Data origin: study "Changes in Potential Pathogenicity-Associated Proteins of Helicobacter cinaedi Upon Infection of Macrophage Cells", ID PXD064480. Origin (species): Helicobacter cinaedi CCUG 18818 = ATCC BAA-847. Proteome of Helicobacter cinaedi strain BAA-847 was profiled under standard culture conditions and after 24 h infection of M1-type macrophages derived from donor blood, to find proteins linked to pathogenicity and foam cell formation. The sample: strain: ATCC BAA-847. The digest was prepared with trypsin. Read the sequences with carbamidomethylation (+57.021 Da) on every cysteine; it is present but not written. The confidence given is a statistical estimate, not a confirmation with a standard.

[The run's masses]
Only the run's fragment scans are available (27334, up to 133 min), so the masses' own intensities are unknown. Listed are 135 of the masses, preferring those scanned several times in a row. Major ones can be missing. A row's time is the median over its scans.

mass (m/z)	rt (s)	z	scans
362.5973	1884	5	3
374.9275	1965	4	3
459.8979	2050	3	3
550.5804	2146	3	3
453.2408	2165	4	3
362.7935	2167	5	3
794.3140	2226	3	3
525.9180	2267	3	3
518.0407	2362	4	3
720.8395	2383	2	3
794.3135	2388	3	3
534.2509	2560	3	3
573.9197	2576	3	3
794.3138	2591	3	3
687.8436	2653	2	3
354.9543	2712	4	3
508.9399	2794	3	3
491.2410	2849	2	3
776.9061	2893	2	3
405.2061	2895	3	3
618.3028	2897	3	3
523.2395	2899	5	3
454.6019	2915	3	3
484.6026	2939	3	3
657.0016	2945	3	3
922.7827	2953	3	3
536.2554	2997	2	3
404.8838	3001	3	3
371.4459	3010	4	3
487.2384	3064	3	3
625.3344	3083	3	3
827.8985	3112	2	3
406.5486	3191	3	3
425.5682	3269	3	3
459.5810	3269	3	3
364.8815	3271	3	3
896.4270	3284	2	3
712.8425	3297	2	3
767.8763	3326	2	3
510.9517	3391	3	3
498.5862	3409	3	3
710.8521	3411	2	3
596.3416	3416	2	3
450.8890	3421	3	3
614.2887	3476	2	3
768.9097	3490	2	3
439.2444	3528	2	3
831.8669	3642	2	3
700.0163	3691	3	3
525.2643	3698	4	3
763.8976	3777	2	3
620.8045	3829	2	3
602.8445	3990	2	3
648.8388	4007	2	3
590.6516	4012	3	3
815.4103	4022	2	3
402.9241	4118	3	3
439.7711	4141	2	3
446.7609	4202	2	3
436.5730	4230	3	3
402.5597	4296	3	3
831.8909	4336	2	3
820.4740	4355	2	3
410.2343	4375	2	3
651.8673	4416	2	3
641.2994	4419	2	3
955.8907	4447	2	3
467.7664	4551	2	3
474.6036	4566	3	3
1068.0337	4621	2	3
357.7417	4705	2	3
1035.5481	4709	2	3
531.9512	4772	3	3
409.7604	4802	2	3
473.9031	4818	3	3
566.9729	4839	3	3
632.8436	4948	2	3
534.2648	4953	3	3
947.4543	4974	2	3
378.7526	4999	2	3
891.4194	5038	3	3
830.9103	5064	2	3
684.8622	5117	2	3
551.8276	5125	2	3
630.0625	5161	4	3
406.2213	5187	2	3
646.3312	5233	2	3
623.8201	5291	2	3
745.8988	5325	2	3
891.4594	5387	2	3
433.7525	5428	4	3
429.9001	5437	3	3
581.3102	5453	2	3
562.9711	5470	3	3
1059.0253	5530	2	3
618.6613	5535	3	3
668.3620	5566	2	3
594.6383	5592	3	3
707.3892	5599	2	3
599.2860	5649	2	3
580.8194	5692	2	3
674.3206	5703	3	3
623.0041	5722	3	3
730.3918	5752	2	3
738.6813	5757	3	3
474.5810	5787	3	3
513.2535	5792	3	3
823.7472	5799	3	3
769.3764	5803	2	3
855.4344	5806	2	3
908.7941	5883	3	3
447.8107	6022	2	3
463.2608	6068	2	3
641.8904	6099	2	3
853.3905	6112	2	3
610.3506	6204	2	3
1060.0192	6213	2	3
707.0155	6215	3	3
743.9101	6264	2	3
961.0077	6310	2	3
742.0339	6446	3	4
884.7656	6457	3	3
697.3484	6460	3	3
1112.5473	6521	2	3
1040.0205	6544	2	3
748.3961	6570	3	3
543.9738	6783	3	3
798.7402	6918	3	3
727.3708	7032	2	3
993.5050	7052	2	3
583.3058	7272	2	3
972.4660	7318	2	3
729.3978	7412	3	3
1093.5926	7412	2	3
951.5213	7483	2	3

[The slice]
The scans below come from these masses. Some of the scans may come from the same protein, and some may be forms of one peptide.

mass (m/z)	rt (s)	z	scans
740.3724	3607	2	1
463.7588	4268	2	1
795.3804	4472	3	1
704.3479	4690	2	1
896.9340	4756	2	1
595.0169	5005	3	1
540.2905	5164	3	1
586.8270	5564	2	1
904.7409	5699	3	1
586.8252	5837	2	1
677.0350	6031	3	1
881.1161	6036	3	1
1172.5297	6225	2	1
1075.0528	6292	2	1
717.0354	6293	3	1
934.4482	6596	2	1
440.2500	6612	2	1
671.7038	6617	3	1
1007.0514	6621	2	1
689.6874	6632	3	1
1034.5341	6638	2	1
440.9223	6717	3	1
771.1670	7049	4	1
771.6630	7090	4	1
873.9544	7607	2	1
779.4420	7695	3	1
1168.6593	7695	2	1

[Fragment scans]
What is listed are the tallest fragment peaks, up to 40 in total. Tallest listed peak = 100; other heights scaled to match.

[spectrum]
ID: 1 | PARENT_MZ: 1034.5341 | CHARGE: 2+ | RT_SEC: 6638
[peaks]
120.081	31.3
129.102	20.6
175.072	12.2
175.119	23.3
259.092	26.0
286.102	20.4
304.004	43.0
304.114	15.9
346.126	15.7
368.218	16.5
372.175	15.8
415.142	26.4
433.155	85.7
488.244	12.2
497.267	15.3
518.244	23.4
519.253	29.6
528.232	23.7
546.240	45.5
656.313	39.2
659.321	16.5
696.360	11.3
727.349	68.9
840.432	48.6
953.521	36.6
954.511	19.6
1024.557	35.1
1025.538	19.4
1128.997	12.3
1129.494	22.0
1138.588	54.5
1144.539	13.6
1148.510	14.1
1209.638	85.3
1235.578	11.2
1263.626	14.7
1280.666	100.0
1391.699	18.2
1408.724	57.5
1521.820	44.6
Candidate sequences: {"SSEEILQAANALIAHNTER as its M+1 isotope": "99%"}
Protein: DNA 3'-5' helicase (HCBAA847_0945, A0AAI8MM79)
Ions assigned: 175.072 b2; 175.119 y1; 259.092 int(EE); 286.102 b3-H2O; 304.114 b3; 346.126 int(SEE); 372.175 int(EEI); 415.142 b4-H2O; 433.155 b4; 518.244 a5; 519.253 y4; 528.232 b5-H2O; 546.240 b5; 656.313 y5; 659.321 b6; 696.360 y13-NH3^2; 727.349 y6; 840.432 y7; 953.521 y8; 1024.557 y9; 1138.588 y10; 1209.638 y11; 1280.666 y12; 1391.699 y13-NH3; 1408.724 y13; 1521.820 y14

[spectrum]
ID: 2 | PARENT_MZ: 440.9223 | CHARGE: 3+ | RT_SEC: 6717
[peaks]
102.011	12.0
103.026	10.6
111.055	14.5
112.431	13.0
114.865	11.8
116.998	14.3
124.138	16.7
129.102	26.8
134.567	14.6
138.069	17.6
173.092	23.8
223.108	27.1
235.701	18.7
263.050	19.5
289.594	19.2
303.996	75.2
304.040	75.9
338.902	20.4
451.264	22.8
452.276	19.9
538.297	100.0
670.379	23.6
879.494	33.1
Candidate sequences: {"AEIKDLLSYLR": "90%"}
Protein: DNA 3'-5' helicase (HCBAA847_0945, A0AAI8MM79)
Ions assigned: 173.092 a2; 451.264 y3; 538.297 y4; 670.379 b6; 879.494 y7

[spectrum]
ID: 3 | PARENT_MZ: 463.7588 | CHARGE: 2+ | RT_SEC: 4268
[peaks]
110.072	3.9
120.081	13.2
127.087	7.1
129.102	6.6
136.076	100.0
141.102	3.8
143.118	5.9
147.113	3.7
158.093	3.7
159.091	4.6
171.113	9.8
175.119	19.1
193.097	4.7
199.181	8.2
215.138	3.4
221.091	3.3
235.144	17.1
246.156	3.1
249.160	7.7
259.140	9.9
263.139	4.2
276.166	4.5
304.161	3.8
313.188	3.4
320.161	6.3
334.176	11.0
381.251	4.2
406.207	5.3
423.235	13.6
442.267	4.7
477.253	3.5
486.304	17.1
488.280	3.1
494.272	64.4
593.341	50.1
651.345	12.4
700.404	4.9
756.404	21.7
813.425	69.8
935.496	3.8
Candidate sequences: {"LGYVAFTR": "99%"}
Protein: DNA 3'-5' helicase (HCBAA847_0945, A0AAI8MM79)
Ions assigned: 120.081 immonium F; 136.076 immonium Y; 143.118 a2; 158.093 y1-NH3; 171.113 b2; 175.119 y1; 193.097 int(GY-CO); 221.091 int(GY); 235.144 int(YV-CO); 259.140 y2-NH3; 263.139 int(YV); 276.166 y2; 320.161 int(GYV); 334.176 b3; 406.207 y3-NH3; 423.235 y3; 494.272 y4; 593.341 y5; 651.345 b6; 756.404 y6; 813.425 y7

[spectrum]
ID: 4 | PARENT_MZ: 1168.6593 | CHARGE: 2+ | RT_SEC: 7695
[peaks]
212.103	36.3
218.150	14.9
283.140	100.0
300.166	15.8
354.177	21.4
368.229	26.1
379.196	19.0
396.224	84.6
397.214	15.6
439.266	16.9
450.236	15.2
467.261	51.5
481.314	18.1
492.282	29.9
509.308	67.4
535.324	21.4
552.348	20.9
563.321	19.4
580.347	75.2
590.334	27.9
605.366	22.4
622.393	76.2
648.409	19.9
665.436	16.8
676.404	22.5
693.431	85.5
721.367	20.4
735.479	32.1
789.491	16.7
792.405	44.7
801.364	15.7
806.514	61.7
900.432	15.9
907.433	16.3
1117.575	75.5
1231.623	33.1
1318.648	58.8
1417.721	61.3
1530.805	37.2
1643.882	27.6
Candidate sequences: {"IAPNALLLIVSNPLDAMCLVAK": "99%"}
Protein: Malate dehydrogenase (mdh, A0AAI8MPJ8)
Ions assigned: 212.103 int(PN); 218.150 y2; 283.140 int(APN); 354.177 int(APNA); 368.229 a4; 379.196 b4-NH3; 396.224 b4; 439.266 a5; 450.236 b5-NH3; 467.261 b5; 509.308 int(PNALL); 552.348 a6; 563.321 b6-NH3; 580.347 b6; 590.334 y5; 622.393 int(PNALLL); 665.436 a7; 676.404 b7-NH3; 693.431 b7; 721.367 y6; 789.491 b8-NH3; 792.405 y7; 806.514 b8; 907.433 y8; 1117.575 y10; 1231.623 y11; 1318.648 y12; 1417.721 y13; 1530.805 y14; 1643.882 y15

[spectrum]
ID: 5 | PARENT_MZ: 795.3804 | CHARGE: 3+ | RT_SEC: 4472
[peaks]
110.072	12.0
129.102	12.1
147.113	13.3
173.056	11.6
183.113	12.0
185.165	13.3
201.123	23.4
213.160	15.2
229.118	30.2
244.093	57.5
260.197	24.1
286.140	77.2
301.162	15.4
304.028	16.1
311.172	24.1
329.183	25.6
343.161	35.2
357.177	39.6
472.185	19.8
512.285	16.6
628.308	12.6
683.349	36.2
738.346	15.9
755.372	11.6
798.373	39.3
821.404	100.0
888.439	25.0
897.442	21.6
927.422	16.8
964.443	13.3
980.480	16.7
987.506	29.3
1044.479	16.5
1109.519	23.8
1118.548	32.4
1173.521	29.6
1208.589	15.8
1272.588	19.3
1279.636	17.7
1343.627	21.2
Candidate sequences: not identified

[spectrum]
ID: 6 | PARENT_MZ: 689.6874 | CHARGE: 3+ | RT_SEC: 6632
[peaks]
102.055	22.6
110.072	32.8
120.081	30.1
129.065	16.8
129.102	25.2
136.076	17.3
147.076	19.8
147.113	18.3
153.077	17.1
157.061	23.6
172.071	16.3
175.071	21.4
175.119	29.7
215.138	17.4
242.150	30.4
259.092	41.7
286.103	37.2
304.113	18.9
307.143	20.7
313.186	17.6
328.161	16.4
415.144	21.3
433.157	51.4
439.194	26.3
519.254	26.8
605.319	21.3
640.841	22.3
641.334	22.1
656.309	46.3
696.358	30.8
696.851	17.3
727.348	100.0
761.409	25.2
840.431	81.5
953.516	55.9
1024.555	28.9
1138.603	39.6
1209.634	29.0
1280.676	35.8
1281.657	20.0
Candidate sequences: {"SSEEILQAANALIAHNTER": "99%"}
Protein: DNA 3'-5' helicase (HCBAA847_0945, A0AAI8MM79)
Ions assigned: 102.055 immonium E; 110.072 immonium H; 147.076 a2; 157.061 b2-H2O; 175.071 b2; 175.119 y1; 242.150 int(LQ); 259.092 int(EE); 286.103 b3-H2O; 304.113 b3; 313.186 int(LQA); 328.161 int(AANA); 415.144 b4-H2O; 433.157 b4; 519.254 y4; 605.319 y11^2; 640.841 y12^2; 656.309 y5; 696.358 y13-NH3^2; 727.348 y6; 761.409 y14^2; 840.431 y7; 953.516 y8; 1024.555 y9; 1138.603 y10; 1209.634 y11; 1280.676 y12

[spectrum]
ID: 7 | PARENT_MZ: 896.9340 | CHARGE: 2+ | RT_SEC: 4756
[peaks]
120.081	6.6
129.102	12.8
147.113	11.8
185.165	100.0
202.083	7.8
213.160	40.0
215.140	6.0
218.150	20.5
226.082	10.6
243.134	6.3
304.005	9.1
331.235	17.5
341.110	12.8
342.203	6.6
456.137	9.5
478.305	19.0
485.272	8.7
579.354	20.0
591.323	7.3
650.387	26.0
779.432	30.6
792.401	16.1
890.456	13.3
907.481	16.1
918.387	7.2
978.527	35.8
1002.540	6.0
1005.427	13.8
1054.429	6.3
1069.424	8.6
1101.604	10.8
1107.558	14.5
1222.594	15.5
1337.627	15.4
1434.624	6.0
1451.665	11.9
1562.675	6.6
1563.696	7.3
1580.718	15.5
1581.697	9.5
Candidate sequences: {"VIENDDEAQEATFLAK": "99%"}
Protein: DNA 3'-5' helicase (HCBAA847_0945, A0AAI8MM79)
Ions assigned: 120.081 immonium F; 129.102 y1-H2O; 147.113 y1; 185.165 a2; 213.160 b2; 215.140 int(IE-CO); 218.150 y2; 243.134 int(IE); 331.235 y3; 342.203 b3; 478.305 y4; 579.354 y5; 650.387 y6; 779.432 y7; 890.456 y8-NH3; 907.481 y8; 978.527 y9; 1107.558 y10; 1222.594 y11; 1337.627 y12; 1451.665 y13; 1563.696 y14-NH3; 1580.718 y14

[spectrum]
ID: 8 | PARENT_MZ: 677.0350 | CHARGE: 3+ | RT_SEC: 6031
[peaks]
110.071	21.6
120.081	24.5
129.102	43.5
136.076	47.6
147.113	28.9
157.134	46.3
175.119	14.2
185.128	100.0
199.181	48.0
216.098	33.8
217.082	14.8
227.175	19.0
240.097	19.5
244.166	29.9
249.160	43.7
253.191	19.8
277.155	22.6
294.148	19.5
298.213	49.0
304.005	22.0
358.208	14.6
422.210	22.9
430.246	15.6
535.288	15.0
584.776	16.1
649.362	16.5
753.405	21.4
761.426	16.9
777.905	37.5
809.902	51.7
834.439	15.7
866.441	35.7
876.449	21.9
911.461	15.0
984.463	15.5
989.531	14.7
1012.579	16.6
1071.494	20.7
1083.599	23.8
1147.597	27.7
Candidate sequences: {"IAIIGGSGNVGSHIAFLGAM[+15.9949]K": "90%"}
Protein: Malate dehydrogenase (mdh, A0AAI8MPJ8)
Ions assigned: 110.071 immonium H; 120.081 immonium F; 129.102 y1-H2O; 147.113 y1; 157.134 a2; 185.128 b2; 199.181 int(II-CO); 227.175 int(II); 294.148 y2; 298.213 b3; 358.208 y4-CH4SO; 422.210 y4; 535.288 y5; 753.405 y7; 777.905 y17-CH4SO^2; 809.902 y17^2; 866.441 y18^2; 1083.599 y11-CH4SO; 1147.597 y11

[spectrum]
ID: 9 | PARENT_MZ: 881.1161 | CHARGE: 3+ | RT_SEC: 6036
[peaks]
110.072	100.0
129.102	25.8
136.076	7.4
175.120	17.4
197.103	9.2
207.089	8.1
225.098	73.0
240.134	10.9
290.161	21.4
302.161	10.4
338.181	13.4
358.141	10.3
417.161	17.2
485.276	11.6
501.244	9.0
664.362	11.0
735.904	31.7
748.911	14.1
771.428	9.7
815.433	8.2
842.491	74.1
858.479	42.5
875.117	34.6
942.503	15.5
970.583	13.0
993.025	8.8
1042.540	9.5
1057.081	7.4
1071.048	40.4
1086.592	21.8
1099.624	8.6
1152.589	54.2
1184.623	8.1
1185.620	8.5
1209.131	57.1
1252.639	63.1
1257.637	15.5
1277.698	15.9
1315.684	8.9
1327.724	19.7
Candidate sequences: {"HSLYGAENLADRLDLDSQQNLIR": "90%"}
Protein: Malate dehydrogenase (mdh, A0AAI8MPJ8)
Ions assigned: 110.072 immonium H; 136.076 immonium Y; 175.120 y1; 197.103 a2; 207.089 b2-H2O; 225.098 b2; 338.181 b3; 501.244 b4; 735.904 y12^2; 858.479 y7; 875.117 precursor-H2O^3; 942.503 y16^2; 1042.540 y18^2; 1071.048 y19^2; 1086.592 y9; 1152.589 y20^2; 1209.131 y21^2; 1252.639 y22^2

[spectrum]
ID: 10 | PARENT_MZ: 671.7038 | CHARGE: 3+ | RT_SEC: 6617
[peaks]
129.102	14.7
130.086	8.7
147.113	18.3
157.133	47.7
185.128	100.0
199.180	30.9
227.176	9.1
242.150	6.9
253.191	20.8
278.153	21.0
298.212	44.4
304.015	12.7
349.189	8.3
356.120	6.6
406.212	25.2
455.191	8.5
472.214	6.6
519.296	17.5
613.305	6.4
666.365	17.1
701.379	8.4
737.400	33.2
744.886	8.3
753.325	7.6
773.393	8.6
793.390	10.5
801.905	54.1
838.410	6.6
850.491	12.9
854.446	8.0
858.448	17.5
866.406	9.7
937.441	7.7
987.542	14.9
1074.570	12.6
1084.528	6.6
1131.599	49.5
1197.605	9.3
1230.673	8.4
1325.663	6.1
Against scan 8, the neutral mass is about 15.99 Da lighter. The peaks in common include scan 8's b2, b3 and y1. Moved by the same mass: scan 8's y2 to 278.153, y4 to 406.212, y5 to 519.296, y7 to 737.400, y11 to 1131.599.
Candidate sequences: {"IAIIGGSGNVGSHIAFLGAMK": "99%"}
Protein: Malate dehydrogenase (mdh, A0AAI8MPJ8)
Ions assigned: 129.102 y1-H2O; 130.086 y1-NH3; 147.113 y1; 157.133 a2; 185.128 b2; 199.180 int(II-CO); 227.176 int(II); 242.150 int(LGA); 278.153 y2; 298.212 b3; 349.189 y3; 406.212 y4; 519.296 y5; 666.365 y6; 737.400 y7; 744.886 y15^2; 773.393 y16^2; 793.390 y17-NH3^2; 801.905 y17^2; 850.491 y8; 858.448 y18^2; 987.542 y9; 1074.570 y10; 1131.599 y11; 1230.673 y12

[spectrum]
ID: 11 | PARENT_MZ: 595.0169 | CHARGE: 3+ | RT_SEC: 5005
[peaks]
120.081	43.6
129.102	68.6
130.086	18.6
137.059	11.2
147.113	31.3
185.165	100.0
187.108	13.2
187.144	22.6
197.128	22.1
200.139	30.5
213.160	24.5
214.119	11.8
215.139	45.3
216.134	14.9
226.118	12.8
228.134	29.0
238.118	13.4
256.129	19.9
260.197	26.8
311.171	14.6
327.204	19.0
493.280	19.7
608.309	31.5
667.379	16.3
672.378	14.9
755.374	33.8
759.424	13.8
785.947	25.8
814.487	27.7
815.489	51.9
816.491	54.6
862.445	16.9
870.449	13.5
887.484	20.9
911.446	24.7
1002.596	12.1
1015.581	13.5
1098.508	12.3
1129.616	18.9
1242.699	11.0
Candidate sequences: {"IVNLTLNKQEQEILK": "99%"}
Protein: Malate dehydrogenase (mdh, A0AAI8MPJ8)
Ions assigned: 129.102 y1-H2O; 130.086 y1-NH3; 147.113 y1; 185.165 a2; 187.144 y3^2; 213.160 b2; 260.197 y2; 327.204 b3; 672.378 y11^2; 759.424 y6; 785.947 y13^2; 870.449 y7-NH3; 887.484 y7; 1015.581 y8; 1129.616 y9; 1242.699 y10
Probably mixed in: ELSNKIEDVFDMSKK [z=3] - 493.280 y4; 608.309 y5; 755.374 y6; 1098.508 y9

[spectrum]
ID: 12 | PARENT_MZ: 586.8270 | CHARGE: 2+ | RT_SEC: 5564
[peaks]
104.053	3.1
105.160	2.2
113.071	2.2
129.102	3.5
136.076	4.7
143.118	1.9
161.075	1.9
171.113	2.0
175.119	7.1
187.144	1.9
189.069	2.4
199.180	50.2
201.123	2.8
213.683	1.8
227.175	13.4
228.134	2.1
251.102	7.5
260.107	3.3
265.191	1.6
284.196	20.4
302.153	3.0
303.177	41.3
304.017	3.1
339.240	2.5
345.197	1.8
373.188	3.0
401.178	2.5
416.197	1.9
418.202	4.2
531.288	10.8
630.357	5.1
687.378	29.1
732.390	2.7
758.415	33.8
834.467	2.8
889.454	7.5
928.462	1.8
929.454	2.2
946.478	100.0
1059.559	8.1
Candidate sequences: {"IIGMAGVLDGAR": "99%"}
Protein: Malate dehydrogenase (mdh, A0AAI8MPJ8)
Ions assigned: 104.053 immonium M; 143.118 int(IG-CO); 161.075 int(GM-CO); 171.113 int(IG); 175.119 y1; 189.069 int(GM); 199.180 a2; 227.175 b2; 228.134 int(AGV); 260.107 int(GMA); 284.196 b3; 302.153 int(IGM); 303.177 y3; 373.188 int(IGMA); 401.178 y4-NH3; 418.202 y4; 531.288 y5; 630.357 y6; 687.378 y7; 758.415 y8; 889.454 y9; 928.462 y10-H2O; 929.454 y10-NH3; 946.478 y10; 1059.559 y11

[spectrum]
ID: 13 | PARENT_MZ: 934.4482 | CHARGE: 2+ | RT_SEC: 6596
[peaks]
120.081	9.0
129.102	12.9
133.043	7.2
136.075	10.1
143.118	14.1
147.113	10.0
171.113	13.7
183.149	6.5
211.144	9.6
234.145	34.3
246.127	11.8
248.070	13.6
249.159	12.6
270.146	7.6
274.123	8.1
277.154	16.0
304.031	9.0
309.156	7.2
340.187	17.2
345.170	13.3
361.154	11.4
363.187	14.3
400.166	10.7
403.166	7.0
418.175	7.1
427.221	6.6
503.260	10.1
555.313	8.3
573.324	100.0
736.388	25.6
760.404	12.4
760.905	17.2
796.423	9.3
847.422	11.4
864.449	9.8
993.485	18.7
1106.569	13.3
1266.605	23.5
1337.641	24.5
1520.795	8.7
Candidate sequences: {"GLSCLACLEQYPLESK": "99%"}
Protein: DNA 3'-5' helicase (HCBAA847_0945, A0AAI8MM79)
Ions assigned: 129.102 y1-H2O; 133.043 immonium C(cam); 136.075 immonium Y; 143.118 a2; 147.113 y1; 171.113 b2; 183.149 int(PL-CO); 211.144 int(PL); 234.145 y2; 246.127 int(CL-CO); 248.070 int(SC); 274.123 int(CL); 340.187 int(PLE); 361.154 int(LSC); 363.187 y3; 400.166 b4-H2O; 403.166 int(CLE); 418.175 b4; 427.221 int(PLES); 555.313 y5-H2O; 573.324 y5; 736.388 y6; 847.422 y7-NH3; 864.449 y7; 993.485 y8; 1106.569 y9; 1266.605 y10; 1337.641 y11

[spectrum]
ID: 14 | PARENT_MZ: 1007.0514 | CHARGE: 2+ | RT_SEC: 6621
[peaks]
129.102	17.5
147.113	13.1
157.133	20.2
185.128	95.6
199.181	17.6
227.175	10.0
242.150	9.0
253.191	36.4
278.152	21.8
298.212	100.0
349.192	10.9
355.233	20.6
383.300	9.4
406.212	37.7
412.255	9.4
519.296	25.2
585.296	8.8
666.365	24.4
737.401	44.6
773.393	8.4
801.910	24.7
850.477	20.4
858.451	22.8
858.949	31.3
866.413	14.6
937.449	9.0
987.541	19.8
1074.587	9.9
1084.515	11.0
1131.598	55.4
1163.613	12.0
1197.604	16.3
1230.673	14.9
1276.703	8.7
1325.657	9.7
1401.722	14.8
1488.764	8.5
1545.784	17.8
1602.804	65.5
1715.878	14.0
Same neutral mass as scan 10, at another charge and at about the same time. Recurring here: scan 10's y8, y9, y10, y11, y12, y16^2, y17^2 and y18^2.
Candidate sequences: {"IAIIGGSGNVGSHIAFLGAMK": "99%"}
Protein: Malate dehydrogenase (mdh, A0AAI8MPJ8)
Ions assigned: 129.102 y1-H2O; 147.113 y1; 157.133 a2; 185.128 b2; 199.181 int(II-CO); 227.175 int(II); 242.150 int(LGA); 278.152 y2; 298.212 b3; 349.192 y3; 355.233 int(AIIG); 406.212 y4; 519.296 y5; 666.365 y6; 737.401 y7; 773.393 y16^2; 801.910 y17^2; 850.477 y8; 858.451 y18^2; 858.949 y18^2 M+1; 987.541 y9; 1074.587 y10; 1131.598 y11; 1163.613 b13; 1230.673 y12; 1276.703 b14; 1401.722 y14; 1488.764 y15; 1545.784 y16; 1602.804 y17; 1715.878 y18

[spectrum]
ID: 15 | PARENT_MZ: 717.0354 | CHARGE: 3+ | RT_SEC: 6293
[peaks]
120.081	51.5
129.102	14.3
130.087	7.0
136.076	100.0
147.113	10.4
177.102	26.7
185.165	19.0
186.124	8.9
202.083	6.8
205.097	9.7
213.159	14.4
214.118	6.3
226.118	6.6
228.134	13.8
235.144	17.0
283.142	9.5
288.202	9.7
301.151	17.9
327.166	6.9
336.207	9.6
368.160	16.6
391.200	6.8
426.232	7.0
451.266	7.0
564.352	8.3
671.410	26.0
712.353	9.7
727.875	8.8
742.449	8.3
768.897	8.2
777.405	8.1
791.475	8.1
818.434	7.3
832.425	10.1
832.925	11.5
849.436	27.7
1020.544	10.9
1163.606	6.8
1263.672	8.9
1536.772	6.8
Candidate sequences: {"IVSYYQQGSAYFAPASAVVK": "60%"}
Protein: Malate dehydrogenase (mdh, A0AAI8MPJ8), if the peptide is right
Ions assigned: 120.081 immonium F; 129.102 y1-H2O; 130.087 y1-NH3; 136.076 immonium Y; 147.113 y1; 185.165 a2; 213.159 b2; 327.166 int(APAS); 336.207 y7^2; 426.232 int(PASAV); 671.410 y7; 742.449 y8

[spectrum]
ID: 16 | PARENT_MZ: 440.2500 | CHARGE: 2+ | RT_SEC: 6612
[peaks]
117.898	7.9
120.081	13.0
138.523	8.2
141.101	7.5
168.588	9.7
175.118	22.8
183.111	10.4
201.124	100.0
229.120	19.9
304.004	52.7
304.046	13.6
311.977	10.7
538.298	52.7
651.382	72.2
Candidate sequences: {"DLLSYLR": "98%"}
Protein: DNA 3'-5' helicase (HCBAA847_0945, A0AAI8MM79)
Ions assigned: 175.118 y1; 201.124 a2; 229.120 b2; 538.298 y4; 651.382 y5

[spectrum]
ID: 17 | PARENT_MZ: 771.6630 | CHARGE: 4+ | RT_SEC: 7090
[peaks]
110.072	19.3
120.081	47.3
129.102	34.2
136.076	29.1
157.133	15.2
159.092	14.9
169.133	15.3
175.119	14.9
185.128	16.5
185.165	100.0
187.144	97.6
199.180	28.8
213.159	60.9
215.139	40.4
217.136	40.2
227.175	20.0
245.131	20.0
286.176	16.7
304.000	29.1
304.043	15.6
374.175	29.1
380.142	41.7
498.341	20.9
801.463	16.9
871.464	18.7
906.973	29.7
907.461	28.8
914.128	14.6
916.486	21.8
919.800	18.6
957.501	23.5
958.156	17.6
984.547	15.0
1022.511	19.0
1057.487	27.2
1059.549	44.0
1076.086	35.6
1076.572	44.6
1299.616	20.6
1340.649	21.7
Candidate sequences: {"VLLN[+0.9840]DFQTPIKPYVIGSHSDDMLPLLR as its M+1 isotope": "70%", "VLLNDFQ[+0.9840]TPIKPYVIGSHSDDMLPLLR as its M+1 isotope": "15%"}
Protein: Malate dehydrogenase (mdh, A0AAI8MPJ8)
Ions assigned under the best match: 110.072 immonium H; 120.081 immonium F; 136.076 immonium Y; 175.119 y1; 185.165 a2; 213.159 b2; 498.341 y4; 906.973 y16^2; 919.800 y24^3; 957.501 y25^3; 1059.549 y9; 1076.086 y19^2; 1340.649 y12

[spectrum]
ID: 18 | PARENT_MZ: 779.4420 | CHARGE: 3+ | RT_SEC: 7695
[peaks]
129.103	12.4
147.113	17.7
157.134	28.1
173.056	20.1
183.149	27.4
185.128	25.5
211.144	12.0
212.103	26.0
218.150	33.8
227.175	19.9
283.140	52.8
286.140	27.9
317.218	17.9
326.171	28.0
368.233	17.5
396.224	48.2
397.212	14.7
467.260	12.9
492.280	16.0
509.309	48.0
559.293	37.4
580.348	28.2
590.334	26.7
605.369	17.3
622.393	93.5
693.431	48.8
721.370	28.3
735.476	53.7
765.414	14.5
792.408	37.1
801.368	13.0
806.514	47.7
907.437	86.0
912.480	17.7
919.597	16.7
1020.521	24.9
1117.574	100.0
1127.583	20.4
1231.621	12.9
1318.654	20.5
The same neutral mass as scan 4, in a different charge state and at about the same time. Recurring here: scan 4's y2, y5, y6, y7, y8, y10, y11 and y12.
Candidate sequences: {"IAPNALLLIVSNPLDAMCLVAK": "99%"}
Protein: Malate dehydrogenase (mdh, A0AAI8MPJ8)
Ions assigned: 129.103 y1-H2O; 147.113 y1; 157.134 a2; 183.149 int(PL-CO); 185.128 b2; 211.144 int(PL); 212.103 int(PN); 218.150 y2; 227.175 int(LL); 283.140 int(APN); 317.218 y3; 326.171 int(PLD); 396.224 b4; 467.260 b5; 509.309 int(PNALL); 559.293 y10^2; 580.348 b6; 590.334 y5; 622.393 int(PNALLL); 693.431 b7; 721.370 y6; 792.408 y7; 806.514 b8; 907.437 y8; 919.597 b9; 1020.521 y9; 1117.574 y10; 1231.621 y11; 1318.654 y12

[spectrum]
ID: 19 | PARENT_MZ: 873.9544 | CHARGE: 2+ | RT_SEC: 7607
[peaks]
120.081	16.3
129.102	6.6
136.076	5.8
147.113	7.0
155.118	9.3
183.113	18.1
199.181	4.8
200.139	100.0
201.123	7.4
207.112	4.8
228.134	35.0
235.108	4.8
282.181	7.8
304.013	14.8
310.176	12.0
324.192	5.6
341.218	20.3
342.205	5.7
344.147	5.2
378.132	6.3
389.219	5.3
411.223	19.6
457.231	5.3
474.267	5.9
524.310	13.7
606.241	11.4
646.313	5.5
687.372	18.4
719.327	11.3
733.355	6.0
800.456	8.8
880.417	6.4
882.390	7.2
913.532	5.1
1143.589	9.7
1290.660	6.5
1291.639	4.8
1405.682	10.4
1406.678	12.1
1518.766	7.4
Candidate sequences: {"NLLDFDDLLYLTYK as its M+1 isotope": "99%"}
Protein: DNA 3'-5' helicase (HCBAA847_0945, A0AAI8MM79)
Ions assigned: 120.081 immonium F; 129.102 y1-H2O; 136.076 immonium Y; 147.113 y1; 200.139 a2; 228.134 b2; 310.176 y2; 324.192 b3-NH3; 341.218 b3; 344.147 int(DDL); 378.132 int(DFD); 411.223 y3; 457.231 int(DDLL); 524.310 y4; 687.372 y5; 800.456 y6; 913.532 y7; 1143.589 y9; 1290.660 y10; 1405.682 y11; 1406.678 y11 M+1; 1518.766 y12

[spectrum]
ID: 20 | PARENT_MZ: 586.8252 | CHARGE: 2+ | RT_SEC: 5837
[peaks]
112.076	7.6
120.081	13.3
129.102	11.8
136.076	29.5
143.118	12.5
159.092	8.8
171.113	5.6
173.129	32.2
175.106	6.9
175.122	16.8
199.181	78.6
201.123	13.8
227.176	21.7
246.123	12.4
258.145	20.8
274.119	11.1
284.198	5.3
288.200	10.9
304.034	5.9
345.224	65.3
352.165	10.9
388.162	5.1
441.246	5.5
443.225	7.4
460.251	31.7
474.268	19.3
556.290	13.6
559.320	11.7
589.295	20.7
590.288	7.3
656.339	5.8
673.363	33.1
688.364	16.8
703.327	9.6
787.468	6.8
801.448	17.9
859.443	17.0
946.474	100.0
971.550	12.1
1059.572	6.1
Same precursor as scan 12, but 5 min later. Recurring here: scan 12's b2, b3, y1, y10 and y11.
Candidate sequences: {"IIGMAGVLDGAR": "90%"}
Protein: Malate dehydrogenase (mdh, A0AAI8MPJ8)
Ions assigned: 175.122 y1; 199.181 a2; 227.176 b2; 284.198 b3; 946.474 y10; 1059.572 y11

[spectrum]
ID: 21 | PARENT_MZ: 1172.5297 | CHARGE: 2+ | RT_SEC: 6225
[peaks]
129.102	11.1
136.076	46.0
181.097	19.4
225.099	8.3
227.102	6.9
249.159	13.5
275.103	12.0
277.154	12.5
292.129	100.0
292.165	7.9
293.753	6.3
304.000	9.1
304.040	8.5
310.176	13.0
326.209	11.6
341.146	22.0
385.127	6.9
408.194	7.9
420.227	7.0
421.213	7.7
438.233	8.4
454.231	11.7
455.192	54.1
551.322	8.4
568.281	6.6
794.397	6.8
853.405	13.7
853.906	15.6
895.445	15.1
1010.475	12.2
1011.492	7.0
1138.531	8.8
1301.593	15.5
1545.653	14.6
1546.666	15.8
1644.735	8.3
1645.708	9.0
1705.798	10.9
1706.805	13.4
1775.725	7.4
Candidate sequences: {"YQYIMVDEYQDTNELQYK as its M+1 isotope": "99%"}
Protein: DNA 3'-5' helicase (HCBAA847_0945, A0AAI8MM79)
Ions assigned: 129.102 y1-H2O; 136.076 immonium Y; 249.159 int(YI-CO); 275.103 b2-NH3; 277.154 int(YI); 292.129 b2; 292.165 y2-H2O; 310.176 y2; 408.194 int(YIM); 421.213 y3-NH3; 438.233 y3; 455.192 b3; 551.322 y4; 568.281 b4; 794.397 y6; 895.445 y7; 1010.475 y8; 1138.531 y9; 1301.593 y10; 1545.653 y12; 1546.666 y12 M+1; 1644.735 y13; 1645.708 b13-H2O; 1775.725 b14-NH3

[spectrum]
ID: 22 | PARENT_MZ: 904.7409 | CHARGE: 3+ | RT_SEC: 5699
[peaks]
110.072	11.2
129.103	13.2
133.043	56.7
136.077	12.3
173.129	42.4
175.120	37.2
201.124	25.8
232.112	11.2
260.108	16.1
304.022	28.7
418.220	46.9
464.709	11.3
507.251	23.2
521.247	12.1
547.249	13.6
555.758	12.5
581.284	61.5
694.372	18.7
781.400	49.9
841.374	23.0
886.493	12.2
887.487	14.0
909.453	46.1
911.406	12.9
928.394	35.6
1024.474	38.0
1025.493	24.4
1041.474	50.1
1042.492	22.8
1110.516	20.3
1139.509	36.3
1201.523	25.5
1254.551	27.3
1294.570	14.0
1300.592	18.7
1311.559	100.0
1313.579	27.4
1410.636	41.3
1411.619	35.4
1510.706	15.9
Candidate sequences: {"SLCTTHNNLCVVGDDDQSIYGWR as its M+2 isotope": "99%"}
Protein: DNA 3'-5' helicase (HCBAA847_0945, A0AAI8MM79)
Ions assigned: 110.072 immonium H; 133.043 immonium C(cam); 136.077 immonium Y; 173.129 a2; 175.120 y1; 201.124 b2; 232.112 int(CV-CO); 260.108 int(CV); 418.220 y3; 464.709 b8^2; 521.247 b9^2; 581.284 y4; 694.372 y5; 781.400 y6; 909.453 y7; 928.394 b8; 1024.474 y8; 1041.474 b9; 1139.509 y9; 1201.523 b10; 1254.551 y10; 1300.592 b11; 1311.559 y11; 1410.636 y12

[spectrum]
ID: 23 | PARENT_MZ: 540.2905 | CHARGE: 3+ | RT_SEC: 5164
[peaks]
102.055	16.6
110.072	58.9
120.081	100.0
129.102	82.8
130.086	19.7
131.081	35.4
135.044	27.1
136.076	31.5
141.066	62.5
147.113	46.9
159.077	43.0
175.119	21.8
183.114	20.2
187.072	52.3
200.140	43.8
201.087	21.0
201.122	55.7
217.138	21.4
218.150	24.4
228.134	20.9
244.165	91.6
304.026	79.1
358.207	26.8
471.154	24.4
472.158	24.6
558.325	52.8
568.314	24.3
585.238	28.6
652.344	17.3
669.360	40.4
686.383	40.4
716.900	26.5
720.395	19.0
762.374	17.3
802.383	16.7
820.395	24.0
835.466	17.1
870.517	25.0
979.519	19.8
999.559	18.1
Candidate sequences: {"ADSPLHQALQSLNPK": "99%"}
Protein: DNA 3'-5' helicase (HCBAA847_0945, A0AAI8MM79)
Ions assigned: 110.072 immonium H; 129.102 y1-H2O; 130.086 y1-NH3; 147.113 y1; 159.077 a2; 183.114 int(SL-H2O); 187.072 b2; 200.140 int(LN-CO); 201.122 int(SL); 228.134 int(LN); 244.165 y2; 358.207 y3; 558.325 y5; 568.314 y10^2; 669.360 y6-NH3; 686.383 y6; 716.900 y13^2; 802.383 b8-H2O; 820.395 b8

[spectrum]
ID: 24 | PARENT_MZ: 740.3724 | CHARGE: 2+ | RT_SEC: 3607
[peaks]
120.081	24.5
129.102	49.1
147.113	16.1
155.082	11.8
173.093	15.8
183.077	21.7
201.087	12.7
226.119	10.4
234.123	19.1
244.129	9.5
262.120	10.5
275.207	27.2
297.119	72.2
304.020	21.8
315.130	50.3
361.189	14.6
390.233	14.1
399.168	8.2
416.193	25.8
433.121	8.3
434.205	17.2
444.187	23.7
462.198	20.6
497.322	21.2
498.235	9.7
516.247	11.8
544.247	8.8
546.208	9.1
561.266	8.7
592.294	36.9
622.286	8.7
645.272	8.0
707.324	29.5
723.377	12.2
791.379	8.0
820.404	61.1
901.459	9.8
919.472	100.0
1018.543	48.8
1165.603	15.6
Candidate sequences: {"EANFVVLDSDDKK": "99%"}
Protein: DNA 3'-5' helicase (HCBAA847_0945, A0AAI8MM79)
Ions assigned: 120.081 immonium F; 129.102 y1-H2O; 147.113 y1; 173.093 a2; 183.077 b2-H2O; 201.087 b2; 234.123 int(NF-CO); 244.129 int(DK); 262.120 int(NF); 275.207 y2; 297.119 b3-H2O; 315.130 b3; 361.189 int(NFV); 390.233 y3; 433.121 int(DSDD); 434.205 a4; 444.187 b4-H2O; 462.198 b4; 561.266 b5; 592.294 y5; 707.324 y6; 820.404 y7; 901.459 y8-H2O; 919.472 y8; 1018.543 y9; 1165.603 y10

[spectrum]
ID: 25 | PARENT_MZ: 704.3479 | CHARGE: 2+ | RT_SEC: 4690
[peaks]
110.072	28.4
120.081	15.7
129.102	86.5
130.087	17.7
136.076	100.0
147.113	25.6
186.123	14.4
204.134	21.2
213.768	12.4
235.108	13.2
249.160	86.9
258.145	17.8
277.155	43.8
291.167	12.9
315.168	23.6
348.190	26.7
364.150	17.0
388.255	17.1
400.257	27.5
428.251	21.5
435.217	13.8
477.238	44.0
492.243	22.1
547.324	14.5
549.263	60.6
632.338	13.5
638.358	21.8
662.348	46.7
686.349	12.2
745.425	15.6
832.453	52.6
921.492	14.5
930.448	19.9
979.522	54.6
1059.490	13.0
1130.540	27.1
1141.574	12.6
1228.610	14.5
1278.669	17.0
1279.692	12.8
Candidate sequences: {"IYAEYESYIQK as its M+1 isotope": "99%"}
Protein: DNA 3'-5' helicase (HCBAA847_0945, A0AAI8MM79)
Ions assigned: 129.102 y1-H2O; 130.087 y1-NH3; 136.076 immonium Y; 147.113 y1; 235.108 int(YA); 249.160 a2; 258.145 y2-NH3; 277.155 b2; 348.190 b3; 364.150 int(YAE); 388.255 y3; 477.238 b4; 492.243 int(SYIQ); 638.358 y5; 930.448 y7; 1059.490 y8; 1130.540 y9

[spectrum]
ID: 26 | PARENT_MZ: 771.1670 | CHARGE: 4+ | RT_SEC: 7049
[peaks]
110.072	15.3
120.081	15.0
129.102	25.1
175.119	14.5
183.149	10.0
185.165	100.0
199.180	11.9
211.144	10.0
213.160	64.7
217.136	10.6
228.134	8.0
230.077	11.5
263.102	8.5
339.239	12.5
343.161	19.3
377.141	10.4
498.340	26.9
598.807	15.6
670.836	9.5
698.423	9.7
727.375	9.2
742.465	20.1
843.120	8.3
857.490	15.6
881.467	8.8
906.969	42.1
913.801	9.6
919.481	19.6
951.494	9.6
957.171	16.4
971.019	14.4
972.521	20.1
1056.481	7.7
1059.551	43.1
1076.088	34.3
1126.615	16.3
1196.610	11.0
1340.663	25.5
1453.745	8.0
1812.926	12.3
Candidate sequences: {"VLLNDFQTPIKPYVIGSHSDDMLPLLR": "99%"}
Protein: Malate dehydrogenase (mdh, A0AAI8MPJ8)
Ions assigned: 110.072 immonium H; 120.081 immonium F; 175.119 y1; 183.149 int(PI-CO); 185.165 a2; 211.144 int(PI); 213.160 b2; 228.134 int(LN); 230.077 int(ND); 263.102 int(DF); 339.239 int(PIK); 343.161 int(LND); 498.340 y4; 598.807 y10^2; 670.836 y12^2; 698.423 int(PIKPYV); 727.375 y13^2; 742.465 y6; 843.120 y22^3; 857.490 y7; 881.467 y23^3; 906.969 y16^2; 919.481 y24^3; 957.171 y25^3; 971.019 y17^2; 972.521 y8; 1059.551 y9; 1076.088 y19^2; 1126.615 y20^2; 1196.610 y10; 1340.663 y12; 1453.745 y13; 1812.926 y16

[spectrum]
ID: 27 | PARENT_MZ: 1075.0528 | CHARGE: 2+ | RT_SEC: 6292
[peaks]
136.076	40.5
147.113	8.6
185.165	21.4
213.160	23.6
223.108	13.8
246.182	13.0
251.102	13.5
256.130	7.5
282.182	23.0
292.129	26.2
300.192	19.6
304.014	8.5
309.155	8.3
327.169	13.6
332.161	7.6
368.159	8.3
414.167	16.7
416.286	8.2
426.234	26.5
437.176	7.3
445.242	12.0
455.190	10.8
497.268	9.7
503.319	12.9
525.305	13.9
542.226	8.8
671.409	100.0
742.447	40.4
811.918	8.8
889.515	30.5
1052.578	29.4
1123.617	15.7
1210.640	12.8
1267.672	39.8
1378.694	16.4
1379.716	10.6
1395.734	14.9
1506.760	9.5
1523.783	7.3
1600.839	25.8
Candidate sequences: {"IVSYYQQGSAYFAPASAVVK": "99%"}
Protein: Malate dehydrogenase (mdh, A0AAI8MPJ8)
Ions assigned: 136.076 immonium Y; 147.113 y1; 185.165 a2; 213.160 b2; 223.108 int(SY-CO); 246.182 y2; 251.102 int(SY); 256.130 int(PAS); 282.182 b3-H2O; 292.129 int(YQ); 300.192 b3; 327.169 int(APAS); 414.167 int(SYY); 416.286 y4; 426.234 int(PASAV); 445.242 b4-H2O; 455.190 int(YYQ); 503.319 y5; 525.305 int(PASAVV); 542.226 int(SYYQ); 671.409 y7; 742.447 y8; 889.515 y9; 1052.578 y10; 1123.617 y11; 1210.640 y12; 1267.672 y13; 1378.694 y14-NH3; 1395.734 y14; 1506.760 y15-NH3; 1523.783 y15

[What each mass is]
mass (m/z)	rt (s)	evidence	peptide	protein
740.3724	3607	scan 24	EANFVVLDSDDKK	DNA 3'-5' helicase (A0AAI8MM79)
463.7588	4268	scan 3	LGYVAFTR	DNA 3'-5' helicase (A0AAI8MM79)
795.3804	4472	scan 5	no label	-
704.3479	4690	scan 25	IYAEYESYIQK as its M+1 isotope	DNA 3'-5' helicase (A0AAI8MM79)
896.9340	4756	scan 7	VIENDDEAQEATFLAK	DNA 3'-5' helicase (A0AAI8MM79)
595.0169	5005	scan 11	IVNLTLNKQEQEILK	mdh
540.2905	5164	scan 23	ADSPLHQALQSLNPK	DNA 3'-5' helicase (A0AAI8MM79)
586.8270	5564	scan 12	IIGMAGVLDGAR	mdh
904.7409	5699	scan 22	SLCTTHNNLCVVGDDDQSIYGWR as its M+2 isotope	DNA 3'-5' helicase (A0AAI8MM79)
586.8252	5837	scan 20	IIGMAGVLDGAR	mdh
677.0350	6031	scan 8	IAIIGGSGNVGSHIAFLGAM[+15.9949]K	mdh
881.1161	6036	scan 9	HSLYGAENLADRLDLDSQQNLIR	mdh
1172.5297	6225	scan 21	YQYIMVDEYQDTNELQYK as its M+1 isotope	DNA 3'-5' helicase (A0AAI8MM79)
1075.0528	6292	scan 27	IVSYYQQGSAYFAPASAVVK	mdh
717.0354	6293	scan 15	IVSYYQQGSAYFAPASAVVK (uncertain)	mdh, if the peptide is right
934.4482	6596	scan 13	GLSCLACLEQYPLESK	DNA 3'-5' helicase (A0AAI8MM79)
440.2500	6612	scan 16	DLLSYLR	DNA 3'-5' helicase (A0AAI8MM79)
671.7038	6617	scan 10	IAIIGGSGNVGSHIAFLGAMK	mdh
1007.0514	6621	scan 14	IAIIGGSGNVGSHIAFLGAMK	mdh
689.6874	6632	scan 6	SSEEILQAANALIAHNTER	DNA 3'-5' helicase (A0AAI8MM79)
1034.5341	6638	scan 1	SSEEILQAANALIAHNTER as its M+1 isotope	DNA 3'-5' helicase (A0AAI8MM79)
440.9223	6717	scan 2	AEIKDLLSYLR	DNA 3'-5' helicase (A0AAI8MM79)
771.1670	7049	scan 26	VLLNDFQTPIKPYVIGSHSDDMLPLLR	mdh
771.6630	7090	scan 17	VLLN[+0.9840]DFQTPIKPYVIGSHSDDMLPLLR as its M+1 isotope (uncertain)	mdh
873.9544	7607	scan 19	NLLDFDDLLYLTYK as its M+1 isotope	DNA 3'-5' helicase (A0AAI8MM79)
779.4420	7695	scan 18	IAPNALLLIVSNPLDAMCLVAK	mdh
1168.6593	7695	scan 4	IAPNALLLIVSNPLDAMCLVAK	mdh

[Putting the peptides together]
- Scans 1, 2, 3, 6, 7, 13, 16, 19, 21, 22, 23, 24 and 25: 12 peptides of DNA 3'-5' helicase (HCBAA847_0945, A0AAI8MM79). These scans cover residues 2-16, 112-124, 171-181, 183-196, 212-229, 233-255, 283-301, 318-333, 384-394, 432-447 and 583-590 of its 698 residues.
- Scans 4, 8, 9, 10, 11, 12, 14, 17, 18, 20, 26 and 27: 7 peptides of Malate dehydrogenase (mdh, A0AAI8MPJ8). These scans cover residues 5-25, 111-132, 142-153, 160-209, 218-237 and 281-295 of its 315 residues. Scan 15 may belong here too.